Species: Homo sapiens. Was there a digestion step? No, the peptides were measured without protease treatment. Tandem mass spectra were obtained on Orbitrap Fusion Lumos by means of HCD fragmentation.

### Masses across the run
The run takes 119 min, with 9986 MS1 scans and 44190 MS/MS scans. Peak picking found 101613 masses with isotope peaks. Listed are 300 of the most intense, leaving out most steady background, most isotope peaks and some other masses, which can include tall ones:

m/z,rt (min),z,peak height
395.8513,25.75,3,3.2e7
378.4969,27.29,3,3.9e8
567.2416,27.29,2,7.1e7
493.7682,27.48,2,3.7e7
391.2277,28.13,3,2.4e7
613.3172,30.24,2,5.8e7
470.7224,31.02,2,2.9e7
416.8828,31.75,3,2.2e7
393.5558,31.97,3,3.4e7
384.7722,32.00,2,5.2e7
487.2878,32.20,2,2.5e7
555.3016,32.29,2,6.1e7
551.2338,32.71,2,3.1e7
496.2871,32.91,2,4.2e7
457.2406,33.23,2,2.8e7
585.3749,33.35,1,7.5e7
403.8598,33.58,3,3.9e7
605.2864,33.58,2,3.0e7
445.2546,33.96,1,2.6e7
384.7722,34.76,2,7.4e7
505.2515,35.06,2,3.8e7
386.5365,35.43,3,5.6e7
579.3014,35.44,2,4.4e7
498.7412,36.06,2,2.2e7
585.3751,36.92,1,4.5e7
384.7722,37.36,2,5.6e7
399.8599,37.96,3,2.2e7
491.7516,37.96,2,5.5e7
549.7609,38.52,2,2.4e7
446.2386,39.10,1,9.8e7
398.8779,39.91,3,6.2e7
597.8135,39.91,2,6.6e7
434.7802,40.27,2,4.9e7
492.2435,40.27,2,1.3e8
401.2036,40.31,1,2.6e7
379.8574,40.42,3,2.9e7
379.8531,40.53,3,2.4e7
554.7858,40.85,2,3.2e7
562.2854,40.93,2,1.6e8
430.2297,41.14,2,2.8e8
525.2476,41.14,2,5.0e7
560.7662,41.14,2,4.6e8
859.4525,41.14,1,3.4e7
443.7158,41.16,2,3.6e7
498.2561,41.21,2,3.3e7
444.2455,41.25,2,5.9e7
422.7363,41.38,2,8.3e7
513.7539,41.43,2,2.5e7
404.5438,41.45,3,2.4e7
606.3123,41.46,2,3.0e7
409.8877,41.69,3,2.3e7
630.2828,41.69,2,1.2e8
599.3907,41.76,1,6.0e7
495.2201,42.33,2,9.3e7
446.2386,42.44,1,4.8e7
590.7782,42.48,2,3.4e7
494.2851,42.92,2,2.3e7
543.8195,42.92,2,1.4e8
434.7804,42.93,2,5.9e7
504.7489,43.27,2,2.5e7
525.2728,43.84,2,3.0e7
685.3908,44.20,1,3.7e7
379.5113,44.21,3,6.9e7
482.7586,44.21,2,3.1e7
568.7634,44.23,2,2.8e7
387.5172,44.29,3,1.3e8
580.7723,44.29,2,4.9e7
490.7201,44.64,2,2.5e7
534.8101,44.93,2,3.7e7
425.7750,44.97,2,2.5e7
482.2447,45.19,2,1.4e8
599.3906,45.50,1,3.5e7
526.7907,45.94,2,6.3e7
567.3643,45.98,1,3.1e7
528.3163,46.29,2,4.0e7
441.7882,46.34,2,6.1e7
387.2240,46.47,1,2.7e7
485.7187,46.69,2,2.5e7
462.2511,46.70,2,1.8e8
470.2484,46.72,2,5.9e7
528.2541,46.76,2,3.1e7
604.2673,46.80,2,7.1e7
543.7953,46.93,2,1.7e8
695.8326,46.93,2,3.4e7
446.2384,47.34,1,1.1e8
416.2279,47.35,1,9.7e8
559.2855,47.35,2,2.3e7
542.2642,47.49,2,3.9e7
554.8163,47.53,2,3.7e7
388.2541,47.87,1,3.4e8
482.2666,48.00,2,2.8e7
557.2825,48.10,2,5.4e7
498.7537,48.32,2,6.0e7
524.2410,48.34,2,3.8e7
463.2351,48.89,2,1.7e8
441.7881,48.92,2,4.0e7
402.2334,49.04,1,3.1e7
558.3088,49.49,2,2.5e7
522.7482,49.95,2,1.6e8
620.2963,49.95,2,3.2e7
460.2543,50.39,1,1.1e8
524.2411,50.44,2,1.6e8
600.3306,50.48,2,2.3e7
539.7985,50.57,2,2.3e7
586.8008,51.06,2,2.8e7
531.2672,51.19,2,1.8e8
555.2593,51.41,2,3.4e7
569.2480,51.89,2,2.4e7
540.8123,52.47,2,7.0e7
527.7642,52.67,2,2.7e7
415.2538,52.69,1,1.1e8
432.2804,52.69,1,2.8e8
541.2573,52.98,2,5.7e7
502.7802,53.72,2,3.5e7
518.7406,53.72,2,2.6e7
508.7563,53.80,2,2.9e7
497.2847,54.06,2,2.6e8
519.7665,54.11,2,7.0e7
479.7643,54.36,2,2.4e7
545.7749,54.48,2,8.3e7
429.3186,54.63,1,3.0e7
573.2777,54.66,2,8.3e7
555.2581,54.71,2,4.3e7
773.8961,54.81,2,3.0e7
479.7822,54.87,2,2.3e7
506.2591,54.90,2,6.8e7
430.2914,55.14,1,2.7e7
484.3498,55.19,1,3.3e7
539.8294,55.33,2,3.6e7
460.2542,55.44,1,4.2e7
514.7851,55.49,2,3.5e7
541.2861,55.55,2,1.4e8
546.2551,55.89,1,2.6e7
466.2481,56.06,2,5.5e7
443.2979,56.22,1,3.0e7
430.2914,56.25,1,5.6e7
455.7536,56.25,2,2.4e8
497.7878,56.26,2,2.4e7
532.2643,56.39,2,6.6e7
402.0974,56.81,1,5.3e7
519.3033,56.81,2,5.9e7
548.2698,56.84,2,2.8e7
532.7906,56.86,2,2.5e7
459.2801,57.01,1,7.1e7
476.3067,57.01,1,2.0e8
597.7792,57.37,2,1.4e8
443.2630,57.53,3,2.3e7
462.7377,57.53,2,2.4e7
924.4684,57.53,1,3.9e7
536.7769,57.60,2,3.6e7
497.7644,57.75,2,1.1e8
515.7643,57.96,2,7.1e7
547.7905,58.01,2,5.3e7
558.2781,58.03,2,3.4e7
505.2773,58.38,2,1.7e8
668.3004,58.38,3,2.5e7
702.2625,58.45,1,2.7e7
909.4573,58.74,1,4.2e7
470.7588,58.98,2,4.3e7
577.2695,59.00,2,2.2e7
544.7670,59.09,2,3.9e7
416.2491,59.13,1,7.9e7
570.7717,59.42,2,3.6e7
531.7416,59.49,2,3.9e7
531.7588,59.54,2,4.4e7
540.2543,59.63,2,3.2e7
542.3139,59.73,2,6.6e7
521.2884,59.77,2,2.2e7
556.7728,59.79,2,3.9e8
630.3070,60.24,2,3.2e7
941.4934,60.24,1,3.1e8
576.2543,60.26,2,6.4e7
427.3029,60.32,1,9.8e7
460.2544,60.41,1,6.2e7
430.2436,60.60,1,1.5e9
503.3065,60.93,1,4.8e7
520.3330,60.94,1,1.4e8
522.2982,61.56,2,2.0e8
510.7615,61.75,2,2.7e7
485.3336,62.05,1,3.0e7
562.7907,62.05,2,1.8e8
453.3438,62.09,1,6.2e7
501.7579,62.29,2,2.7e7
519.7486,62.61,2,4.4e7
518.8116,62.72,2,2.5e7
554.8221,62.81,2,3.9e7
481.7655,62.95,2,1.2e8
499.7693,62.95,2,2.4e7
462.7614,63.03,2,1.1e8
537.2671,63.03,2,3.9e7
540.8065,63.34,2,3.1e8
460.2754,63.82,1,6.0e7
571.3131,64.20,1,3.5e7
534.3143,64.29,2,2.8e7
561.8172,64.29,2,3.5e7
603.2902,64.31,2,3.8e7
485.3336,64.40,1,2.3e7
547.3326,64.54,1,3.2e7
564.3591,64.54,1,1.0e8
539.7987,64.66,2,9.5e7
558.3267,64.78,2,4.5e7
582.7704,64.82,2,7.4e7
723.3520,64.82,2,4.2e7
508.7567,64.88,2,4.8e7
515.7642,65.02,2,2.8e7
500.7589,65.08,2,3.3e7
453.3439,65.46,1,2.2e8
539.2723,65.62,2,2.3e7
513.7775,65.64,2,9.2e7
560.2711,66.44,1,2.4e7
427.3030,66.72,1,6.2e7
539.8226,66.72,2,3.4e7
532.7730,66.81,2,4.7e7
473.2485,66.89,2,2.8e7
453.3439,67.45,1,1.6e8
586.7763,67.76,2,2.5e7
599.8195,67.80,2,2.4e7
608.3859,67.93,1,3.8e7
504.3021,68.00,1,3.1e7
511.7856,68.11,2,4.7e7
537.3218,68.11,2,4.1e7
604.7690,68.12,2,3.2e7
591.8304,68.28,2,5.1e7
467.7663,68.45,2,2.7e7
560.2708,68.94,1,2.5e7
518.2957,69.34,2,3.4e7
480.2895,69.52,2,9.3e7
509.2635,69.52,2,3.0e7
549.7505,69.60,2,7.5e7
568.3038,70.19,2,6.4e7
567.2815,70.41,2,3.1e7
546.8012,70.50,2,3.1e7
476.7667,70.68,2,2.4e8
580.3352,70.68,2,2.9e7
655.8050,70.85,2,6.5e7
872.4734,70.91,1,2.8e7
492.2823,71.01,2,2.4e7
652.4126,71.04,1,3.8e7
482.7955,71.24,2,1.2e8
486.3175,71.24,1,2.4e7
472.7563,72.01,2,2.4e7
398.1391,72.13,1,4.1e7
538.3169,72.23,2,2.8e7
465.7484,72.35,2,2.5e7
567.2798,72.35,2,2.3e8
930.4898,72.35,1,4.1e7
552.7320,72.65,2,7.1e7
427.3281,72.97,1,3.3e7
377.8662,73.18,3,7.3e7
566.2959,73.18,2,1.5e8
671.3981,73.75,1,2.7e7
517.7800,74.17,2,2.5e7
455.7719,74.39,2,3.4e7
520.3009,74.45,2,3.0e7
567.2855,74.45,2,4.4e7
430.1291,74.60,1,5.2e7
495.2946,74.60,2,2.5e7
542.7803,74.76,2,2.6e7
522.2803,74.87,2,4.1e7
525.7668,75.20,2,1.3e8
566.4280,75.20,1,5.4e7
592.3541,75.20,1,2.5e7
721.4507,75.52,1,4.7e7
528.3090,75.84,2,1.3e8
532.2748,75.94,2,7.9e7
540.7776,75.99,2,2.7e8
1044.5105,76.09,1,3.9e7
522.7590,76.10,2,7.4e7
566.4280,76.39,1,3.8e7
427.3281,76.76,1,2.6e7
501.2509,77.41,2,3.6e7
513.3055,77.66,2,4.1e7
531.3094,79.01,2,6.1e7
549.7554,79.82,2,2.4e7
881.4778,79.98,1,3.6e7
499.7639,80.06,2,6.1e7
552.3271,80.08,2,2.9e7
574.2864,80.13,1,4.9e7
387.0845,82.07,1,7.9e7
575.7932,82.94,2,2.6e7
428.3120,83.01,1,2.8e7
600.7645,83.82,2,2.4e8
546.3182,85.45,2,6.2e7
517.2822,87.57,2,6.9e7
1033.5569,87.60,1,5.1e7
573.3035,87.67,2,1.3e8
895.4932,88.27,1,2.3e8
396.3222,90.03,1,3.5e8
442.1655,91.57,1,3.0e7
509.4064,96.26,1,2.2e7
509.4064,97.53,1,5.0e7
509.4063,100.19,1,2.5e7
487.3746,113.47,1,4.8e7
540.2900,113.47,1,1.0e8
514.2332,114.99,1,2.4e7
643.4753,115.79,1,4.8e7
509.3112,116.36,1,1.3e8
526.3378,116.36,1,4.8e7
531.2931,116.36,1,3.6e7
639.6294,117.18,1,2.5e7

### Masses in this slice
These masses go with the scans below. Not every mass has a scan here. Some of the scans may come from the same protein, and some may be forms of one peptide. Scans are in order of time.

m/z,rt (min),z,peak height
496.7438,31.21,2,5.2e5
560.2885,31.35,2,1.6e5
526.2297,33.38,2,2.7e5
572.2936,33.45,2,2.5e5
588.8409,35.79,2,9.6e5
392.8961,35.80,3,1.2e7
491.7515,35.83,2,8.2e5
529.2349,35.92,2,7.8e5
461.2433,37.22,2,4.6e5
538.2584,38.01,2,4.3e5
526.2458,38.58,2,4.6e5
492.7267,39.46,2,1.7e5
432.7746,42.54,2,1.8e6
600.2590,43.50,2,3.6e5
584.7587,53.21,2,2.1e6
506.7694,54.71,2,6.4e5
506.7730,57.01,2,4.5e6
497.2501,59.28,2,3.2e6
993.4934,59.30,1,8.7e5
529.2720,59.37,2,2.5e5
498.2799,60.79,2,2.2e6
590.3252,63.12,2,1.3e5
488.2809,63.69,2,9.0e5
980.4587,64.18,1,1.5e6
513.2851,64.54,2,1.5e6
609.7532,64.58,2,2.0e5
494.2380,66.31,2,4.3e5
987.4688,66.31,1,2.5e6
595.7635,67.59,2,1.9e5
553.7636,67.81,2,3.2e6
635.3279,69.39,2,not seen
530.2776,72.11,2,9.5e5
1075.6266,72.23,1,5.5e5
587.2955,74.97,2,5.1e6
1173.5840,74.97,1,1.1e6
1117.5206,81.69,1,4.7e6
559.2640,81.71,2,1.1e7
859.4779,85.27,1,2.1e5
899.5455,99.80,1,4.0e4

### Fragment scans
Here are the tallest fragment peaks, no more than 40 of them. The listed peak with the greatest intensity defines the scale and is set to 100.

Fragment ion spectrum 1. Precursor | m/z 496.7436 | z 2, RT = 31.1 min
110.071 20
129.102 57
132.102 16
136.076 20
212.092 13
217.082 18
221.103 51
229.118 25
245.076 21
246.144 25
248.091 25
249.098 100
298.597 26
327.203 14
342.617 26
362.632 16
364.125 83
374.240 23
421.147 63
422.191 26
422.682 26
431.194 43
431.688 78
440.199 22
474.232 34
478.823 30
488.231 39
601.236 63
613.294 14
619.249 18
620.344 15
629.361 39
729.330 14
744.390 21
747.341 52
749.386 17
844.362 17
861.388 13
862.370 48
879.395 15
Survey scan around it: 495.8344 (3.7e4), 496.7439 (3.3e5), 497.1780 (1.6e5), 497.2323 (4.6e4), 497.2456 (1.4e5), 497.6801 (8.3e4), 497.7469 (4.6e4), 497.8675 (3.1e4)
Matched peaks:
ion	m/z
y1+	132.10
y2+	246.14
y3+	374.24
y6+	629.36
y7+	744.39
b2+	249.10
b3+	364.13
b4+	421.15
b6+	619.25
b7+	747.34
b8+	861.39
b8++	431.19
y2-NH3+	229.12
b6-H2O+	601.24
b7-H2O+	729.33
b8-NH3+	844.36
b8-H2O++	422.19
b8-NH3++	422.68
a2+	221.10
precursor-NH3++	488.23
int. PTK	327.20
imm(H)	110.07
Suggested sequence: (-17.03)-QHDGPTKNL (99%)

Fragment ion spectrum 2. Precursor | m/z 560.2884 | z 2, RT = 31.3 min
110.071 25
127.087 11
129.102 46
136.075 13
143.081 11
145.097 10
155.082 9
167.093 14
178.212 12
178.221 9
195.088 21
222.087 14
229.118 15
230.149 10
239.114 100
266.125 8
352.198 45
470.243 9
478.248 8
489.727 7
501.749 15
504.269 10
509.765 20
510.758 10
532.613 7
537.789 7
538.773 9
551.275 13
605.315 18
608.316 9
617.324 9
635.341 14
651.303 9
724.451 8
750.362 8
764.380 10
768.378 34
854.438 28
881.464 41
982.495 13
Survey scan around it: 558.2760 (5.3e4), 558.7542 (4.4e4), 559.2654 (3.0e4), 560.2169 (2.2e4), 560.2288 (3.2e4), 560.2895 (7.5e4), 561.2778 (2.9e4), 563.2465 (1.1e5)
Matched peaks:
ion	m/z
y4+	504.27
y5+	605.32
y6+	768.38
y7+	881.46
y8++	509.77
b2+	239.11
b3+	352.20
b8++	501.75
y2-H2O+	229.12
y6-H2O+	750.36
int. TK	230.15
imm(H)	110.07
imm(Y)	136.08
Suggested sequence: THIYTKEEV (99%)

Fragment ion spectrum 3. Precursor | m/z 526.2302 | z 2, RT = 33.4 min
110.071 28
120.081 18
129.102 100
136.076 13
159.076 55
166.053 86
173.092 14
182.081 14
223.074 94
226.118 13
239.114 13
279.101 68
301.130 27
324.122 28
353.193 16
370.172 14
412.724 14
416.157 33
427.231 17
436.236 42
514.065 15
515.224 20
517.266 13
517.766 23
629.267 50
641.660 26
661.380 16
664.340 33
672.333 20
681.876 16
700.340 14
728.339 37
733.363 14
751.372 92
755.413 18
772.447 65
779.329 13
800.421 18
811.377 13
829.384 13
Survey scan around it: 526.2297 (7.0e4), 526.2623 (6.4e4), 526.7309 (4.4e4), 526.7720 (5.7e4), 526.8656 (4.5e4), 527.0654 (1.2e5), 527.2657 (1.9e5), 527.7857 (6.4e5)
Matched peaks:
ion	m/z
y1+	166.05
y2+	223.07
y3+	324.12
b2+	301.13
b3+	416.16
b4+	515.22
b5+	629.27
b6+	728.34
b7+	829.38
y2-CH4SO+	159.08
b7-H2O+	811.38
a6+	700.34
imm(H)	110.07
imm(Y)	136.08
Suggested sequence: YHDVNVTGM(+15.99) (99%)

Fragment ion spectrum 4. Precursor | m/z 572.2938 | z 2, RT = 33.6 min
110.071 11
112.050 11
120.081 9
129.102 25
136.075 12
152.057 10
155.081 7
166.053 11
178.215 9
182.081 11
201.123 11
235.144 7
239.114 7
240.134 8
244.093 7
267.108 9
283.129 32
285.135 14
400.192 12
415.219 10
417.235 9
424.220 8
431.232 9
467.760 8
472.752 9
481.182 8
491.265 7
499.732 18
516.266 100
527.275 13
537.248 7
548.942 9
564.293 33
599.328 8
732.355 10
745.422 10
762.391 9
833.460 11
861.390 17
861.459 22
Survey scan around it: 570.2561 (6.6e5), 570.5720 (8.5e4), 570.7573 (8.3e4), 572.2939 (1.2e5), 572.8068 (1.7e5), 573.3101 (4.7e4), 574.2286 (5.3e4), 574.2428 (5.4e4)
Matched peaks:
ion	m/z
y1+	182.08
y2+	283.13
b2+	244.09
b3+	400.19
b5+	599.33
b6+	762.39
b7+	861.46
b7++	431.23
b8-H2O++	472.75
a7+	833.46
imm(Y)	136.08
Suggested sequence: NERAKYVTY (99%)

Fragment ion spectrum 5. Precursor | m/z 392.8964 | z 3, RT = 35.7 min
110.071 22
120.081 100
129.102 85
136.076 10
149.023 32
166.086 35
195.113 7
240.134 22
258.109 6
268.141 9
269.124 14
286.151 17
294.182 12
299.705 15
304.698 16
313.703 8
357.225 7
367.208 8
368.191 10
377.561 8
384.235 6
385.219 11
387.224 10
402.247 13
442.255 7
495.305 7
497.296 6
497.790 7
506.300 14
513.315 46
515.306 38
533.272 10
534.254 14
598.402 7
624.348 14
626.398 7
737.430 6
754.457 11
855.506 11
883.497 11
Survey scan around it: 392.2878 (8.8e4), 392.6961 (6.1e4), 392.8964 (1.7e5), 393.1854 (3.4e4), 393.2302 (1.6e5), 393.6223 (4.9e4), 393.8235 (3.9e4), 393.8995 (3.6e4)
Matched peaks:
ion	m/z
y1+	166.09
y2+	294.18
b2+	286.15
b3+	385.22
b4+	513.32
b5+	626.40
b5++	313.70
b6+	754.46
b7+	883.50
b7++	442.26
b8++	506.30
y4-H2O+	533.27
y4-NH3+	534.25
b2-H2O+	268.14
b2-NH3+	269.12
b3-H2O+	367.21
b3-NH3+	368.19
b4-H2O+	495.31
b5-H2O++	304.70
b6-NH3+	737.43
b8-H2O++	497.30
b8-NH3++	497.79
a3+	357.23
a5+	598.40
a7+	855.51
precursor-NH3+++	387.22
int. QE	258.11
imm(F)	120.08
Suggested sequence: ERVKIQEKF (99%)

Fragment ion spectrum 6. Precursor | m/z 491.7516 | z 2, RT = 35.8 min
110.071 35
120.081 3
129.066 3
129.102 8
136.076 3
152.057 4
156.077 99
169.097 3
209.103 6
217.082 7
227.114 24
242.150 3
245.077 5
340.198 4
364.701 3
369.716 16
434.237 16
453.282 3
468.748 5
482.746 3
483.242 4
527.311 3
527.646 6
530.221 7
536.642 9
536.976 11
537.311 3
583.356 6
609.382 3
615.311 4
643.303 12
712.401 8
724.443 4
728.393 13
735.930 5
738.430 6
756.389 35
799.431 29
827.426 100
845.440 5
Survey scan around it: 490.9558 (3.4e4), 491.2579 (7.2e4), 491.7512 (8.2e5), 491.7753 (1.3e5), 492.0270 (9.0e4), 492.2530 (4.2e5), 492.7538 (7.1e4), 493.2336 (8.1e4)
Matched peaks:
ion	m/z
y1+	156.08
y2+	227.11
y3+	340.20
y4+	453.28
y5+	609.38
y6+	738.43
y6++	369.72
y7++	434.24
b2+	245.08
b4+	530.22
b5+	643.30
b6+	756.39
b7+	827.43
y2-H2O+	209.10
a2+	217.08
a5+	615.31
a6+	728.39
a7+	799.43
precursor-H2O++	482.75
precursor-NH3++	483.24
imm(H)	110.07
Suggested sequence: DEERLLAH (99%)

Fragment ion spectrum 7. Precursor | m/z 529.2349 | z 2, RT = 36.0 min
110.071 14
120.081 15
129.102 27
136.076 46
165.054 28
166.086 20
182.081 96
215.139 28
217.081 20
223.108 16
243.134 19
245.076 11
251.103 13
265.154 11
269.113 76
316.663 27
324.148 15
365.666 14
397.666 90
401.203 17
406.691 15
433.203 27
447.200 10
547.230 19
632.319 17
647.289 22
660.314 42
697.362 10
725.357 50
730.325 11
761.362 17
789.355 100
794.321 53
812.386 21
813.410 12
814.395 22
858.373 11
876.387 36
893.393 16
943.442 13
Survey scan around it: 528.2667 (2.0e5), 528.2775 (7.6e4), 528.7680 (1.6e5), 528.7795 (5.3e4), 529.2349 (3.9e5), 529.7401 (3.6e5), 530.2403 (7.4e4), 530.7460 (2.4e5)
Matched peaks:
ion	m/z
y1+	182.08
y2+	269.11
b4+	547.23
b5+	660.31
b6+	789.36
b7+	876.39
y2-H2O+	251.10
b6-CH4SO+	725.36
b7-CH4SO+	812.39
b7-H2O+	858.37
a5+	632.32
a6+	761.36
imm(Y)	136.08
Suggested sequence: NERM(+15.99)LESY (99%)

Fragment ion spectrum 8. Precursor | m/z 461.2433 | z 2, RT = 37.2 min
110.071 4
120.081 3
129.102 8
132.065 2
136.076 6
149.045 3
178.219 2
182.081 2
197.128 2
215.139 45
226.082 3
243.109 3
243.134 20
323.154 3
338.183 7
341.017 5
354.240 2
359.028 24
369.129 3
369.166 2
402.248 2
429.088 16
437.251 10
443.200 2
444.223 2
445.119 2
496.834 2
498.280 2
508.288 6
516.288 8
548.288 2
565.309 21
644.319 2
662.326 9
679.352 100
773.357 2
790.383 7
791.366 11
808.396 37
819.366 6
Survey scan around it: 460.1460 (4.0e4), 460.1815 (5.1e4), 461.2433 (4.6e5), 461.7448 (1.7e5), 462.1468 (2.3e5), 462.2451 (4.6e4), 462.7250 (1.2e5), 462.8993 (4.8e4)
Matched peaks:
ion	m/z
y1+	182.08
y2+	338.18
y3+	437.25
y4+	508.29
y5+	565.31
y6+	679.35
y7+	808.40
b2+	243.13
y5-NH3+	548.29
y6-NH3+	662.33
y7-H2O+	790.38
y7-NH3+	791.37
a2+	215.14
int. NGA	243.11
imm(Y)	136.08
Suggested sequence: LENGAVRY (99%)

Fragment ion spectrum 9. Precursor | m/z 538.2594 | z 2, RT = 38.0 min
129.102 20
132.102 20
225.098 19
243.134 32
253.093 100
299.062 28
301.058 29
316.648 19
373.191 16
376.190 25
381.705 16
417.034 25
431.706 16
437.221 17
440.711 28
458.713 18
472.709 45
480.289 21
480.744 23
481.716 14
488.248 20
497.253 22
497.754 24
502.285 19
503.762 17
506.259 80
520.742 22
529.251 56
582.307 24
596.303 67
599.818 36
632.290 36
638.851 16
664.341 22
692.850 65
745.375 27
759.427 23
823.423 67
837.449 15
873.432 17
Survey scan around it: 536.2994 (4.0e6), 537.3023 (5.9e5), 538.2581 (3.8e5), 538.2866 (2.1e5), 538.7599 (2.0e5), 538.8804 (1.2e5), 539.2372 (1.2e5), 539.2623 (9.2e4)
Matched peaks:
ion	m/z
y1+	132.10
y7+	823.42
y8++	480.74
b2+	253.09
b8++	472.71
y2-H2O+	243.13
y7-CH4SO+	759.43
a2+	225.10
precursor-CH4SO++	506.26
precursor-H2O++	529.25
Suggested sequence: DHSKLSM(+15.99)EL (90%)

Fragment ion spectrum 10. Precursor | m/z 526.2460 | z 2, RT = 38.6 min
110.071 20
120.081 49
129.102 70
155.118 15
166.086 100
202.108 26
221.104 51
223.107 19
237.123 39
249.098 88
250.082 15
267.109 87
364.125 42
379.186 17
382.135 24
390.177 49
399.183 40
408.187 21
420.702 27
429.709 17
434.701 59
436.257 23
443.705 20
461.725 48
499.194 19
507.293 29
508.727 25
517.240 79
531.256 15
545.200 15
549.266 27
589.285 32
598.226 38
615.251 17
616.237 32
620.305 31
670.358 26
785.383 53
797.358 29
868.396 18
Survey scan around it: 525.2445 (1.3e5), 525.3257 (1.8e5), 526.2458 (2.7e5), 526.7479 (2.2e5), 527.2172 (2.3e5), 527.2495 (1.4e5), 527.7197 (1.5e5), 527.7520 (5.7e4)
Matched peaks:
ion	m/z
y1+	166.09
y2+	237.12
y4+	436.26
y5+	507.29
y6+	670.36
y7+	785.38
y8++	461.73
b2+	267.11
b3+	382.14
b4+	545.20
b5+	616.24
b7++	408.19
b8++	443.71
b2-H2O+	249.10
b3-H2O+	364.13
b5-H2O+	598.23
b7-H2O+	797.36
b7-H2O++	399.18
b8-H2O+	868.40
b8-H2O++	434.70
precursor-H2O++	517.24
imm(H)	110.07
imm(F)	120.08
Suggested sequence: EHDYAKAAF (99%)

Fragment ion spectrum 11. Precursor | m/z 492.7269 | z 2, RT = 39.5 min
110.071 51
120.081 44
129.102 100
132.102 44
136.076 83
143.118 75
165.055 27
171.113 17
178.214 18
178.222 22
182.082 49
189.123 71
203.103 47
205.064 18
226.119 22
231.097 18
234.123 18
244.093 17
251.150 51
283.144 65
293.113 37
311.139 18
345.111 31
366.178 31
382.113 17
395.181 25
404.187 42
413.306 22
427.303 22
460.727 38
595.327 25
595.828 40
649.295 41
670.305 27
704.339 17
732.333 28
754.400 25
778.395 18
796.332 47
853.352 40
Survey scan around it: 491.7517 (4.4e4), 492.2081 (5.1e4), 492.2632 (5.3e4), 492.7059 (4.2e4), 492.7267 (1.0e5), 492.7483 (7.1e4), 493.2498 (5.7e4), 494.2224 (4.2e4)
Matched peaks:
ion	m/z
y1+	132.10
y2+	189.12
b2+	251.15
b3+	366.18
b6+	649.30
b7+	796.33
b8+	853.35
y2-H2O+	171.11
y7-CH4SO+	670.31
b7-CH4SO+	732.33
precursor-CH4SO++	460.73
imm(H)	110.07
Suggested sequence: LHDPEGM(+15.99)GI (99%)

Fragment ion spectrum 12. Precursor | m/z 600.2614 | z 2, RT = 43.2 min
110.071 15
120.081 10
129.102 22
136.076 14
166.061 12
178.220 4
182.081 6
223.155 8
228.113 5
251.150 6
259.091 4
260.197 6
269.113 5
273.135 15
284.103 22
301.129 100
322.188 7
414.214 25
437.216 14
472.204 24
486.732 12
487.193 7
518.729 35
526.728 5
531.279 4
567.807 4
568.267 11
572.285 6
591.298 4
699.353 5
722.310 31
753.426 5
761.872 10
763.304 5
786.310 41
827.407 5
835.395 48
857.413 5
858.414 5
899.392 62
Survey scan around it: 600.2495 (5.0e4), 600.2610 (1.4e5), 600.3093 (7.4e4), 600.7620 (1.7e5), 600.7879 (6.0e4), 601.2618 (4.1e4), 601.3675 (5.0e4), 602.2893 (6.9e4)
Matched peaks:
ion	m/z
y2+	322.19
y3+	437.22
y6+	786.31
y7+	899.39
y8++	518.73
b2+	301.13
b3+	414.21
b6+	763.30
y6-CH4SO+	722.31
y7-CH4SO+	835.40
y8-CH4SO++	486.73
a2+	273.14
int. HI-CO	223.16
int. HI	251.15
imm(H)	110.07
imm(F)	120.08
imm(Y)	136.08
Suggested sequence: YHISM(+15.99)DDRF (99%)

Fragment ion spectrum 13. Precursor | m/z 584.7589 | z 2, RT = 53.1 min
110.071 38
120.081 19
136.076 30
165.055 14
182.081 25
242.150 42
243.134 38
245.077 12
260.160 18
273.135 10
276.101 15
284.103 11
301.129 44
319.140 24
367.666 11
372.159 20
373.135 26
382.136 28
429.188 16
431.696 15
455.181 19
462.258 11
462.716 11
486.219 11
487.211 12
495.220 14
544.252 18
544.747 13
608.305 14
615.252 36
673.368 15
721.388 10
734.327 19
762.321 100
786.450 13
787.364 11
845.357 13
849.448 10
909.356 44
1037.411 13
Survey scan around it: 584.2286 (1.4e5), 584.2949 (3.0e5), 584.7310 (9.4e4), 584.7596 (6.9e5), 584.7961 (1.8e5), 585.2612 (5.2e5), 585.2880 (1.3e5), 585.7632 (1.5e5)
Matched peaks:
ion	m/z
y2+	260.16
b2+	301.13
b3+	429.19
b5+	615.25
b6+	762.32
b7+	909.36
b7++	455.18
b8+	1037.41
y2-H2O+	242.15
y2-NH3+	243.13
b7-CH4SO+	845.36
a2+	273.14
a6+	734.33
int. M(+15.99)Q	276.10
imm(H)	110.07
imm(F)	120.08
imm(Y)	136.08
Suggested sequence: YHQDAFM(+15.99)QL (99%)
Probably co-isolated: DEHLLIQHY, 2+, precursor 584.29. Ions: y1+ 182.08, b2+ 245.08, y2+ 319.14, b3+ 382.14, b4+ 495.22, b5+ 608.31, y5+ 673.37, b6+ 721.39, y6+ 786.45, b7+ 849.45

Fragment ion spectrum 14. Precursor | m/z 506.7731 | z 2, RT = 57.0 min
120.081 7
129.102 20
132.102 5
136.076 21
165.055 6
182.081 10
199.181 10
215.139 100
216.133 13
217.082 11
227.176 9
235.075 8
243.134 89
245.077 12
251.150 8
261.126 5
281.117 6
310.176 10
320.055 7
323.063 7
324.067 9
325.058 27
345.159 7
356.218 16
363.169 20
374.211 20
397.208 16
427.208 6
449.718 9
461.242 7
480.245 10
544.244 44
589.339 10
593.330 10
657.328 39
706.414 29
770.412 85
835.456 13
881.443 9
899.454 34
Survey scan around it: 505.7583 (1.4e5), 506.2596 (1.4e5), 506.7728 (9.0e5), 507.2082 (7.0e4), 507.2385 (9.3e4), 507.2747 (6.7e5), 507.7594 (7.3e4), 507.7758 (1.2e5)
Matched peaks:
ion	m/z
y1+	182.08
y2+	310.18
y3+	397.21
y4+	544.24
y5+	657.33
y6+	770.41
y7+	899.45
b2+	243.13
b3+	356.22
y4-CH4SO+	480.25
y5-CH4SO+	593.33
y6-CH4SO+	706.41
y7-CH4SO+	835.46
y7-H2O+	881.44
a2+	215.14
int. LI-CO	199.18
int. SK	216.13
int. LI	227.18
int. M(+15.99)S	235.08
int. IM(+15.99)	261.13
int. M(+15.99)SK-H2O	345.16
int. M(+15.99)SK	363.17
int. LIM(+15.99)	374.21
int. LIM(+15.99)S	461.24
imm(Y)	136.08
Suggested sequence: LELIM(+15.99)SKY (99%)

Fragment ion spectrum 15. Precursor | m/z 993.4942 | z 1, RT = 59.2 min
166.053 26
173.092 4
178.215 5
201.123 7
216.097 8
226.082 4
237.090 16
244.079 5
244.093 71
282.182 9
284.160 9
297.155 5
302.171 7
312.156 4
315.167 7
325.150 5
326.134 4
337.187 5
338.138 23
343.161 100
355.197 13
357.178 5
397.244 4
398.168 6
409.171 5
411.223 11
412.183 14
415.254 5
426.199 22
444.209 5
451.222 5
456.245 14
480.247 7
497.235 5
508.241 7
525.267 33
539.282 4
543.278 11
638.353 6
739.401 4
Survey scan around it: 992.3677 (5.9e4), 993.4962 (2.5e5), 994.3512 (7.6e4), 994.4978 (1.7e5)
Matched peaks:
ion	m/z
y1+	166.05
y2+	237.09
y3+	338.14
y4+	451.22
b2+	244.09
b3+	343.16
b4+	456.25
b5+	543.28
y2-CH4SO+	173.09
b5-H2O+	525.27
b6-H2O+	638.35
b7-H2O+	739.40
a2+	216.10
a3+	315.17
int. LS	201.12
int. SIT-H2O	284.16
int. SIT	302.17
int. LSIT	415.25
Suggested sequence: NEVLSITAM(+15.99) (99%)

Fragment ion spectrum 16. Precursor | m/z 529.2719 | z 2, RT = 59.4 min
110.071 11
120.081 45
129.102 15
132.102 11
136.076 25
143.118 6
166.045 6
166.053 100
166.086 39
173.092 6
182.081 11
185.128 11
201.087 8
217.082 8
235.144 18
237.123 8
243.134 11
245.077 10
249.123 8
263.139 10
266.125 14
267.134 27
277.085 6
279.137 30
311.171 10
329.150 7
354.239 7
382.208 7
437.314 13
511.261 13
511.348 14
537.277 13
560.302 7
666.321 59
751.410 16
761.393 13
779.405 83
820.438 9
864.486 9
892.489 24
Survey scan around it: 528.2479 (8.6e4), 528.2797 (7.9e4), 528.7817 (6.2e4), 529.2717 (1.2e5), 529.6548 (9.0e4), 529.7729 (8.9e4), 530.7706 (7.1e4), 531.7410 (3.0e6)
Matched peaks:
ion	m/z
y1+	166.05
y2+	279.14
b2+	266.13
b5+	537.28
b6+	666.32
b7+	779.41
b8+	892.49
b7-H2O+	761.39
a7+	751.41
int. AL	185.13
int. LE	243.13
imm(H)	110.07
Suggested sequence: HQSALELIM(+15.99) (99%)

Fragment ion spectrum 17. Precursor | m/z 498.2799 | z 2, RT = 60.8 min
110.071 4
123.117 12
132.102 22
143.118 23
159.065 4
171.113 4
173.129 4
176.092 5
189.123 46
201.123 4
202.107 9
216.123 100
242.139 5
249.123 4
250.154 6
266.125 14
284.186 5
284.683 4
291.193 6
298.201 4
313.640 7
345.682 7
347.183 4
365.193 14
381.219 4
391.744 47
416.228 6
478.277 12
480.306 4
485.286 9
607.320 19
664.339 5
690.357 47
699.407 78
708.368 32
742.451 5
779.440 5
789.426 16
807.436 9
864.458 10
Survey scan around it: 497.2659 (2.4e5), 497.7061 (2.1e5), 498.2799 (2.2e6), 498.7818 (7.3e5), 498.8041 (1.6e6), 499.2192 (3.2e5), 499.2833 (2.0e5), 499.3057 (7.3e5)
Matched peaks:
ion	m/z
y1+	132.10
y2+	189.12
b2+	266.13
b3+	365.19
b4+	478.28
b5+	607.32
b6+	708.37
b7+	807.44
b8+	864.46
y2-H2O+	171.11
b3-H2O+	347.18
b6-H2O+	690.36
b6-H2O++	345.68
b7-H2O+	789.43
a7+	779.44
int. TV-CO	173.13
int. TV	201.12
imm(H)	110.07
Suggested sequence: HQVLETVGL (99%)

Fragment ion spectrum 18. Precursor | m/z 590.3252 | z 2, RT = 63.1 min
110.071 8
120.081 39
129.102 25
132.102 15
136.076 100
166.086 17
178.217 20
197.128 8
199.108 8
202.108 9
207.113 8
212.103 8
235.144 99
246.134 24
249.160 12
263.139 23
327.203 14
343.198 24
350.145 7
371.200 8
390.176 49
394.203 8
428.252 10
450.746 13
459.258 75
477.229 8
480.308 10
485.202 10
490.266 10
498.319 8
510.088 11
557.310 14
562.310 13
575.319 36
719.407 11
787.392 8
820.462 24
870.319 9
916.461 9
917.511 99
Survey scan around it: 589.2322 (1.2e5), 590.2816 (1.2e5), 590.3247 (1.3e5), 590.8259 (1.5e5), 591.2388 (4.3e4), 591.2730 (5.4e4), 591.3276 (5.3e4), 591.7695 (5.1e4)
Matched peaks:
ion	m/z
y1+	132.10
y3+	343.20
y4+	490.27
y6+	719.41
y7+	820.46
y8+	917.51
y8++	459.26
b2+	263.14
y8-NH3++	450.75
a2+	235.14
int. PT	199.11
int. PN	212.10
int. PTK	327.20
int. PTKT	428.25
int. PTKTF	575.32
imm(F)	120.08
imm(Y)	136.08
Suggested sequence: VYPTKTFPNL (99%)

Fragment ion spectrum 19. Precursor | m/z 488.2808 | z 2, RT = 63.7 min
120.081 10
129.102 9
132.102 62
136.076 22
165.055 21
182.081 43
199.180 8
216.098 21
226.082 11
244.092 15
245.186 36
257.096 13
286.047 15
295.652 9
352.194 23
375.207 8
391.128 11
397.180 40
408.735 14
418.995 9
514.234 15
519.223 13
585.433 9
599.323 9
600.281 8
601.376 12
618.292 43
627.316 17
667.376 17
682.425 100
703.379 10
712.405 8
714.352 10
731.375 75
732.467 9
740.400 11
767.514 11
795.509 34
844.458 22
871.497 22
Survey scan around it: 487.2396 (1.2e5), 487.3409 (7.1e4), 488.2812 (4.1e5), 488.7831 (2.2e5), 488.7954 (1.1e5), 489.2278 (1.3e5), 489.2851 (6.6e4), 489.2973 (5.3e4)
Matched peaks:
ion	m/z
y1+	132.10
y2+	245.19
y5+	585.43
y6+	732.47
b2+	244.09
b3+	391.13
b4+	519.22
b5+	618.29
b6+	731.38
b7+	844.46
b2-H2O+	226.08
b5-H2O+	600.28
b6-CH4SO+	667.38
b6-NH3+	714.35
a2+	216.10
a6+	703.38
int. M(+15.99)KV	375.21
Suggested sequence: NEM(+15.99)KVLLI (99%)

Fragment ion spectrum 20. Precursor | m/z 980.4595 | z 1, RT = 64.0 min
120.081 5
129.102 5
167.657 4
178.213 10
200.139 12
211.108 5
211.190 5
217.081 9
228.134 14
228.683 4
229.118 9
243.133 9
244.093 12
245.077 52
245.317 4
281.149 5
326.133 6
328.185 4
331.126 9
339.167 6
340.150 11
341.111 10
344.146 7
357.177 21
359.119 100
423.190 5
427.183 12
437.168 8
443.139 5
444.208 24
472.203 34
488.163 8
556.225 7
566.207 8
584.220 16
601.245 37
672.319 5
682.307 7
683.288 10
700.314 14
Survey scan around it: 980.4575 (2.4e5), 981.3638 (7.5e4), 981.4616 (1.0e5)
Matched peaks:
ion	m/z
y2+	281.15
b2+	245.08
b3+	359.12
b4+	472.20
b5+	601.25
b6+	700.31
b5-NH3+	584.22
b6-H2O+	682.31
b6-NH3+	683.29
a2+	217.08
a3+	331.13
a4+	444.21
a6+	672.32
int. NI-CO	200.14
int. EV-H2O	211.11
int. NI	228.13
int. EV	229.12
int. IE	243.13
int. EN	244.09
int. EVV	328.19
int. ENI-H2O	339.17
int. ENI	357.18
Suggested sequence: DENIEVVY (85%); else DEVQEVVY (10%)
More than one sequence is compatible with the scan.

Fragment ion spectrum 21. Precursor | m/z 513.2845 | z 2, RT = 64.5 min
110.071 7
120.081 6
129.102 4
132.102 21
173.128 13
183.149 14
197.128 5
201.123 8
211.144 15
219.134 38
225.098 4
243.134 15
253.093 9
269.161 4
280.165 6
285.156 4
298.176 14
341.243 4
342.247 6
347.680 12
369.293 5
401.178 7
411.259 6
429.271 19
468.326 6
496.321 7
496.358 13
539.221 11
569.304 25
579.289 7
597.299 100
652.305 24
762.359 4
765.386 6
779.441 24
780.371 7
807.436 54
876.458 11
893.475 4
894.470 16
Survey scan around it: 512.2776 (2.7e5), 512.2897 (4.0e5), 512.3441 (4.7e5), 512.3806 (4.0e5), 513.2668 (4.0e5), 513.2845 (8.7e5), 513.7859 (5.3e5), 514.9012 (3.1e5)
Matched peaks:
ion	m/z
y1+	132.10
y2+	219.13
y4+	429.27
b3+	401.18
b5+	597.30
b6++	347.68
b7+	807.44
b8+	894.47
y2-H2O+	201.12
y4-H2O+	411.26
b5-H2O+	579.29
b8-H2O+	876.46
a5+	569.30
a7+	779.44
int. PL-CO	183.15
int. PV	197.13
int. PL	211.14
int. PLS-H2O	280.17
int. PLS	298.18
Suggested sequence: ERDPVPLSI (99%)

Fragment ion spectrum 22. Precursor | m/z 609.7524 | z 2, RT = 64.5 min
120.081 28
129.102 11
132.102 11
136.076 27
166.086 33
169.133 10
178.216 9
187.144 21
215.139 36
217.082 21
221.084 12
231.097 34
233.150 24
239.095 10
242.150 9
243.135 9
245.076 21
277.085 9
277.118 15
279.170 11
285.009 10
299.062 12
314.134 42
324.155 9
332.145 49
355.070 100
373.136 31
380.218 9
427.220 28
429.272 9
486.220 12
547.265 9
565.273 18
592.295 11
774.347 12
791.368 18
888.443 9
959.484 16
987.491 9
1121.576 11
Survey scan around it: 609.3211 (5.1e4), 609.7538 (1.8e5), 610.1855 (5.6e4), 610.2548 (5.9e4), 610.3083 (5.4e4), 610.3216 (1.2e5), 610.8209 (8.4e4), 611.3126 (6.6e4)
Matched peaks:
ion	m/z
y1+	166.09
b2+	245.08
b3+	373.14
b4+	486.22
y2-NH3+	277.12
a2+	217.08
imm(F)	120.08
imm(Y)	136.08
Suggested sequence: DEQLYM(+15.99)EQF (75%)
Probably co-isolated: QHEGLPEPVTL, 2+, precursor 610.32. Ions: y1+ 132.10, y2+ 233.15, y4+ 429.27, b5+ 565.27, b7+ 791.37, b9+ 987.49

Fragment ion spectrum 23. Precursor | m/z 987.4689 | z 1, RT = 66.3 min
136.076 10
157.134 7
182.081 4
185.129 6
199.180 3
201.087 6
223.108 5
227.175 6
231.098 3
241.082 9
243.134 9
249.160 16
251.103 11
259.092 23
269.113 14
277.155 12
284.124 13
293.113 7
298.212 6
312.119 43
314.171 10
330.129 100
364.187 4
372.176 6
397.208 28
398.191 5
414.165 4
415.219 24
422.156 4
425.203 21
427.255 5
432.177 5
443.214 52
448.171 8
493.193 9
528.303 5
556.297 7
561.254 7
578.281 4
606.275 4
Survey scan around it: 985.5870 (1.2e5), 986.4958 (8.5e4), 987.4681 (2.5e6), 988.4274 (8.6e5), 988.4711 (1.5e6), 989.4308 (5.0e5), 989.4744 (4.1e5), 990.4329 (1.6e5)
Matched peaks:
ion	m/z
y1+	182.08
y2+	269.11
y3+	432.18
b2+	259.09
b3+	330.13
b4+	443.21
b5+	556.30
y2-H2O+	251.10
y3-H2O+	414.17
b4-H2O+	425.20
a2+	231.10
a4+	415.22
a5+	528.30
int. AI-CO	157.13
int. AI	185.13
int. II-CO	199.18
int. EA	201.09
int. II	227.18
int. IY-CO	249.16
int. IY	277.16
int. AII	298.21
int. EAI	314.17
int. IYS	364.19
int. EAII	427.26
imm(Y)	136.08
Suggested sequence: EEAIIYSY (99%)

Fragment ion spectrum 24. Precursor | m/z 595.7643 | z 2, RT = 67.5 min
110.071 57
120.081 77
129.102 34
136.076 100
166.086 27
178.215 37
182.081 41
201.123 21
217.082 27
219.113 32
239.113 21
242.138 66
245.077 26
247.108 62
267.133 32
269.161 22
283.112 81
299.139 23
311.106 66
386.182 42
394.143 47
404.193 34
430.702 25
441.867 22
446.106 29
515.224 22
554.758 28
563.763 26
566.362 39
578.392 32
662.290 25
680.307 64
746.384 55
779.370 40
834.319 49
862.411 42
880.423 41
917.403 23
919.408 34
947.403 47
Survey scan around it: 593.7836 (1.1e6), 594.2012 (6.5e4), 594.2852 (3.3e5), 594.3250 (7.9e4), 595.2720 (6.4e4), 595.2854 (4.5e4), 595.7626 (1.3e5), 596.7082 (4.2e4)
Matched peaks:
ion	m/z
y1+	166.09
y2+	267.13
y3+	404.19
y5+	680.31
y6+	779.37
y7+	880.42
b2+	311.11
y3-H2O+	386.18
y4-H2O+	515.22
y5-H2O+	662.29
y7-H2O+	862.41
b2-CH4SO+	247.11
b3-H2O+	394.14
a2+	283.11
precursor-CH4SO++	563.76
int. TV	201.12
int. HT	239.11
imm(H)	110.07
imm(F)	120.08
imm(Y)	136.08
Suggested sequence: M(+15.99)YTVFEHTF (99%)

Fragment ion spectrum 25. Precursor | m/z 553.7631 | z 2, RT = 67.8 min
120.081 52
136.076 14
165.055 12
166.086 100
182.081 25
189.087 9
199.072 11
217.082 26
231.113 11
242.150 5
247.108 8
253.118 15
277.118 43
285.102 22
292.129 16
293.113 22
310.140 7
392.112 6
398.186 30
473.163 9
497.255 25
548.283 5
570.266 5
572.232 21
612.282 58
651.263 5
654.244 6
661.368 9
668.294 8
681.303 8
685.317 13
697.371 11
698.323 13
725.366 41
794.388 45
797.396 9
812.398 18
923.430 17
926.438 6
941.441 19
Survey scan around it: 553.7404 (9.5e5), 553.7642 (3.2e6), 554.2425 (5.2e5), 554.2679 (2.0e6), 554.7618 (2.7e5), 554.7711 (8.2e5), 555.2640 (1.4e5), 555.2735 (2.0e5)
Matched peaks:
ion	m/z
y1+	166.09
b2+	285.10
b3+	398.19
b4+	497.26
b5+	612.28
b6+	725.37
b7+	812.40
b8+	941.44
y2-H2O+	277.12
b5-CH4SO+	548.28
b6-CH4SO+	661.37
b7-H2O+	794.39
b8-H2O+	923.43
a6+	697.37
int. SE-CO	189.09
int. SE-H2O	199.07
int. SE	217.08
imm(F)	120.08
Suggested sequence: M(+15.99)HLVDISEF (99%)

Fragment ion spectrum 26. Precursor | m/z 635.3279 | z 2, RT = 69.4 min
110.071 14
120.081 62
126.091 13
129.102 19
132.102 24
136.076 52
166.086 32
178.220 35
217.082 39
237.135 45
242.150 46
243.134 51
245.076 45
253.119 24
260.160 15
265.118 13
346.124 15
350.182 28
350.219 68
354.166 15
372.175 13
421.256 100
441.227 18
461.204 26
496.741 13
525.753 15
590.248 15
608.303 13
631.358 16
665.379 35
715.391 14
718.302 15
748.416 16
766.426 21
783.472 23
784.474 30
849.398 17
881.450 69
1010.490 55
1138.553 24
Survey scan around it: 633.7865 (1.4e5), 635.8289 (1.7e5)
Matched peaks:
ion	m/z
y1+	132.10
y2+	260.16
y7+	849.40
b2+	237.14
b3+	350.22
b4+	421.26
b6+	665.38
b7+	766.43
b8+	881.45
b8++	441.23
b9+	1010.49
b10+	1138.55
y2-H2O+	242.15
y2-NH3+	243.13
y3-NH3+	372.18
b7-H2O+	748.42
b9-H2O++	496.74
int. TD	217.08
int. DE	245.08
int. TDE	346.12
int. PFTD	461.20
int. PFTDE	590.25
int. PFTDEQ	718.30
imm(H)	110.07
imm(F)	120.08
Suggested sequence: VHLAPFTDEQL (99%)

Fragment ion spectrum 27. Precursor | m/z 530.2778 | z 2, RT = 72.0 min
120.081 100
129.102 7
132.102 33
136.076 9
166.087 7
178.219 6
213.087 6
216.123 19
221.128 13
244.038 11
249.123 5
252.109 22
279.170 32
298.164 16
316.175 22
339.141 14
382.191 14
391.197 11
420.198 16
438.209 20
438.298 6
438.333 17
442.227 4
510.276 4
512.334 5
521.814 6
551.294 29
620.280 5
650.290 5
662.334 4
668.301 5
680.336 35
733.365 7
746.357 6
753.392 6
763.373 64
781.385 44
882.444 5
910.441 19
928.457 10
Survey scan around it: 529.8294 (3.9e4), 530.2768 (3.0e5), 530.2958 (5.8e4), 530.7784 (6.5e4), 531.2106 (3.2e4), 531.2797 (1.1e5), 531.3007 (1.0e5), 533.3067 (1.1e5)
Matched peaks:
ion	m/z
y1+	132.10
y2+	279.17
b2+	252.11
b3+	339.14
b4+	438.21
b5+	551.29
b6+	680.34
b7+	781.39
b7++	391.20
b8+	928.46
b4-H2O+	420.20
b7-H2O+	763.37
b7-H2O++	382.19
b8-H2O+	910.44
a7+	753.39
int. TF-CO	221.13
int. TF	249.12
imm(F)	120.08
Suggested sequence: NHSVIETFI (99%)

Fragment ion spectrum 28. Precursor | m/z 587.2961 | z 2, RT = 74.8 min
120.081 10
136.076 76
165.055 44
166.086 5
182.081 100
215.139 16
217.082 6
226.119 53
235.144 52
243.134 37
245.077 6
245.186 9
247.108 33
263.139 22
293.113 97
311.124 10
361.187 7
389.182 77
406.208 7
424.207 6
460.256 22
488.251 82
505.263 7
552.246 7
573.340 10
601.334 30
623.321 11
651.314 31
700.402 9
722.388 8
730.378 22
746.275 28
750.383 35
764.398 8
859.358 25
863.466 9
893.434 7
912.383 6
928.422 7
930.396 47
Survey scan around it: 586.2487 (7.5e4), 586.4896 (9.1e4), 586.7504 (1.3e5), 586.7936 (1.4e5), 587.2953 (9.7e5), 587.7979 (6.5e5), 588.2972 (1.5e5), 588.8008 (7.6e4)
Matched peaks:
ion	m/z
y1+	182.08
y2+	311.12
y3+	424.21
b2+	263.14
b4+	488.25
b5+	651.31
b6+	750.38
b7+	863.47
y2-H2O+	293.11
y4-H2O+	505.26
y7-H2O+	893.43
a2+	235.14
a4+	460.26
a5+	623.32
a6+	722.39
int. IE-CO	215.14
int. PQ	226.12
int. IE	243.13
int. YPQ	389.18
int. YPQY	552.25
int. PQYVI	601.33
int. PQYVIE	730.38
imm(Y)	136.08
Suggested sequence: VYPQYVIEY (99%)

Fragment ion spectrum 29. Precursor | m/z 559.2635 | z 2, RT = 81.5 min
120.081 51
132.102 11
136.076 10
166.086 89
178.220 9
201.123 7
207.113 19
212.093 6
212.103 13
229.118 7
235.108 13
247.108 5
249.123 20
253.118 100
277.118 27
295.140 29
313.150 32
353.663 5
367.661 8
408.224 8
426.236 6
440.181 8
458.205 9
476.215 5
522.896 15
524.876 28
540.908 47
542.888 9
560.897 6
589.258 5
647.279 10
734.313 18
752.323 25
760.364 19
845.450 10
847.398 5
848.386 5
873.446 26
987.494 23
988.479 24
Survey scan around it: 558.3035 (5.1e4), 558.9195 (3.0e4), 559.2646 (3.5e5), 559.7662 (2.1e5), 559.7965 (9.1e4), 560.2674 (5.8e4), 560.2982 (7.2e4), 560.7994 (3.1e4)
Matched peaks:
ion	m/z
y1+	166.09
y2+	253.12
b2+	277.12
b3+	440.18
b6+	752.32
y2-H2O+	235.11
b6-H2O+	734.31
b7-H2O+	847.40
b7-NH3+	848.39
a2+	249.12
int. IS	201.12
int. PN	212.10
int. PNT-H2O	295.14
int. PNT	313.15
int. PNTI	426.24
int. YPNT	476.22
imm(F)	120.08
imm(Y)	136.08
Suggested sequence: FEYPNTISF (99%)

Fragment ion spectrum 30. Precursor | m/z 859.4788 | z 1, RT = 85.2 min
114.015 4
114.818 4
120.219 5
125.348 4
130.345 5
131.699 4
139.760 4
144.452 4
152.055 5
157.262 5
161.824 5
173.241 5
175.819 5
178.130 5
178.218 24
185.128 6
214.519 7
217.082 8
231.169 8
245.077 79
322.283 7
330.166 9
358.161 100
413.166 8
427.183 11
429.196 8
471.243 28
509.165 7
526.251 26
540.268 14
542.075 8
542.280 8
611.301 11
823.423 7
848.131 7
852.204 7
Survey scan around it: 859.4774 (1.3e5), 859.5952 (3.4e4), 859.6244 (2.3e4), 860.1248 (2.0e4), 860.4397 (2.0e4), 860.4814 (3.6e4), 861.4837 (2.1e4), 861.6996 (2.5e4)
Matched peaks:
ion	m/z
y2+	231.17
b2+	245.08
b3+	358.16
b4+	471.24
b5+	542.28
b6-H2O+	611.30
a2+	217.08
a3+	330.17
int. LA	185.13
Suggested sequence: DEILASVL (75%); else LEDLASLV (20%)
More than one sequence is compatible with the scan.

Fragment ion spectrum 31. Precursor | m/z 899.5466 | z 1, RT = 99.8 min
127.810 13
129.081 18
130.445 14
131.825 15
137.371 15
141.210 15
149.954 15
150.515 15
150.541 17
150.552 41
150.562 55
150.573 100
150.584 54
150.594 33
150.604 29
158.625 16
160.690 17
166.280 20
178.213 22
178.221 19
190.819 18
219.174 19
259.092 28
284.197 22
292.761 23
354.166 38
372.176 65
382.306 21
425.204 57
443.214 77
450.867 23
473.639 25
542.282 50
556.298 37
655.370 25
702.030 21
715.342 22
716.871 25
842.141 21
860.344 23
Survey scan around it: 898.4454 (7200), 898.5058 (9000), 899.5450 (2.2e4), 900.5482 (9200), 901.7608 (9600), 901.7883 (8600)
Matched peaks:
ion	m/z
b2+	259.09
b3+	372.18
b4+	443.21
b5+	542.28
b6+	655.37
b4-H2O+	425.20
int. LAV	284.20
Suggested sequence: EELAVLLL (55%); else LEEALVLI (35%)
More than one sequence is compatible with the scan.

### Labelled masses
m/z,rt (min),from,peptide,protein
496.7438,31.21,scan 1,(-17.03)-QHDGPTKNL,KIFAP3
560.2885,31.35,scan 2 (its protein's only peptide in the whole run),THIYTKEEV,SUOX (rests on one peptide)
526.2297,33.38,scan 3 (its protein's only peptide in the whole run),YHDVNVTGM(+15.99),GPAA1 (rests on one peptide)
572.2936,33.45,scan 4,NERAKYVTY,KBTBD2
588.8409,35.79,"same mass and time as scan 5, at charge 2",ERVKIQEKF,APOH
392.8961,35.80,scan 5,ERVKIQEKF,APOH
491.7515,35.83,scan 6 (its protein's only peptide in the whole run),DEERLLAH,REPIN1 (rests on one peptide)
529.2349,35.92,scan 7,NERM(+15.99)LESY,CARM1
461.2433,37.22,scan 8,LENGAVRY,APOH
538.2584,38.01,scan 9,DHSKLSM(+15.99)EL,ARHGAP35
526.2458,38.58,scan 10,EHDYAKAAF,EMC2
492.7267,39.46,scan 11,LHDPEGM(+15.99)GI,KIF5B
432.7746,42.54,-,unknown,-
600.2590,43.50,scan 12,YHISM(+15.99)DDRF,KIFAP3
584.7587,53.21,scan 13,YHQDAFM(+15.99)QL,KBTBD2
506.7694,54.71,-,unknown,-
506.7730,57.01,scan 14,LELIM(+15.99)SKY,FGFR1OP2 (or a close relative)
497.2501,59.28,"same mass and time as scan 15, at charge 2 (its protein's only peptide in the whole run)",NEVLSITAM(+15.99),DHX15 (rests on one peptide)
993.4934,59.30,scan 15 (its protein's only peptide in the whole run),NEVLSITAM(+15.99),DHX15 (rests on one peptide)
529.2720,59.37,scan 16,HQSALELIM(+15.99),FGFR1OP2
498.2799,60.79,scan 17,HQVLETVGL,ANK3
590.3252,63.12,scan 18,VYPTKTFPNL,ENPP2
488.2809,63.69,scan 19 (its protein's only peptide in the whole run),NEM(+15.99)KVLLI,EPG5 (rests on one peptide)
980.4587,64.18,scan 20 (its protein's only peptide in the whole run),DENIEVVY,EIF5 (rests on one peptide)
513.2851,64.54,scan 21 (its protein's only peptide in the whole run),ERDPVPLSI,EXOSC9 (rests on one peptide)
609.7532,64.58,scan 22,DEQLYM(+15.99)EQF (uncertain),"CARM1, if the peptide is right"
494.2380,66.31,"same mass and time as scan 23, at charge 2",EEAIIYSY,SPTLC1
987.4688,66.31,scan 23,EEAIIYSY,SPTLC1
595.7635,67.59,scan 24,M(+15.99)YTVFEHTF,GARS1
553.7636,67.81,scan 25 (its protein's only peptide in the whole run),M(+15.99)HLVDISEF,ARHGAP29 (rests on one peptide)
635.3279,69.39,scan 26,VHLAPFTDEQL,CARM1
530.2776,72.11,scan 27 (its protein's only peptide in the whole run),NHSVIETFI,HNF1A (rests on one peptide)
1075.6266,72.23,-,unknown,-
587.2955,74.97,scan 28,VYPQYVIEY,ZC3HAV1
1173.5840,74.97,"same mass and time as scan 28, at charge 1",VYPQYVIEY,ZC3HAV1
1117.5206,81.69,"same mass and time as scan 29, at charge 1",FEYPNTISF,APOH
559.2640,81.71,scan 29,FEYPNTISF,APOH
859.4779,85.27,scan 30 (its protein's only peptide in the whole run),DEILASVL (uncertain),"OTUD5, if the peptide is right (rests on one peptide)"
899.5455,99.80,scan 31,EELAVLLL (uncertain),"ZC3HAV1, if the peptide is right"

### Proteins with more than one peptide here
- Scans 1 and 12: 2 peptides of Kinesin-associated protein 3 (KIFAP3, Q92845). These scans cover residues 408-416 and 492-500 of its 792 residues.
- Scans 4 and 13: 2 peptides of Kelch repeat and BTB domain-containing protein 2 (KBTBD2, Q8IY47). These scans cover residues 164-172 and 544-552 of its 623 residues.
- Scans 5, 8 and 29: 3 peptides of Beta-2-glycoprotein 1 (APOH, P02749). These scans cover residues 90-97, 100-108 and 278-286 of its 345 residues.
- Scans 7 and 26: 2 peptides of Histone-arginine methyltransferase CARM1 (CARM1, Q86X55). These scans cover residues 265-272 and 292-302 of its 608 residues. Scan 22 may belong here too.
- Scans 14 and 16: 2 peptides of FGFR1 oncogene partner 2 (FGFR1OP2, Q9NVK5). These scans cover residues 93-104 of its 253 residues. 1 of the peptides could also come from a close relative.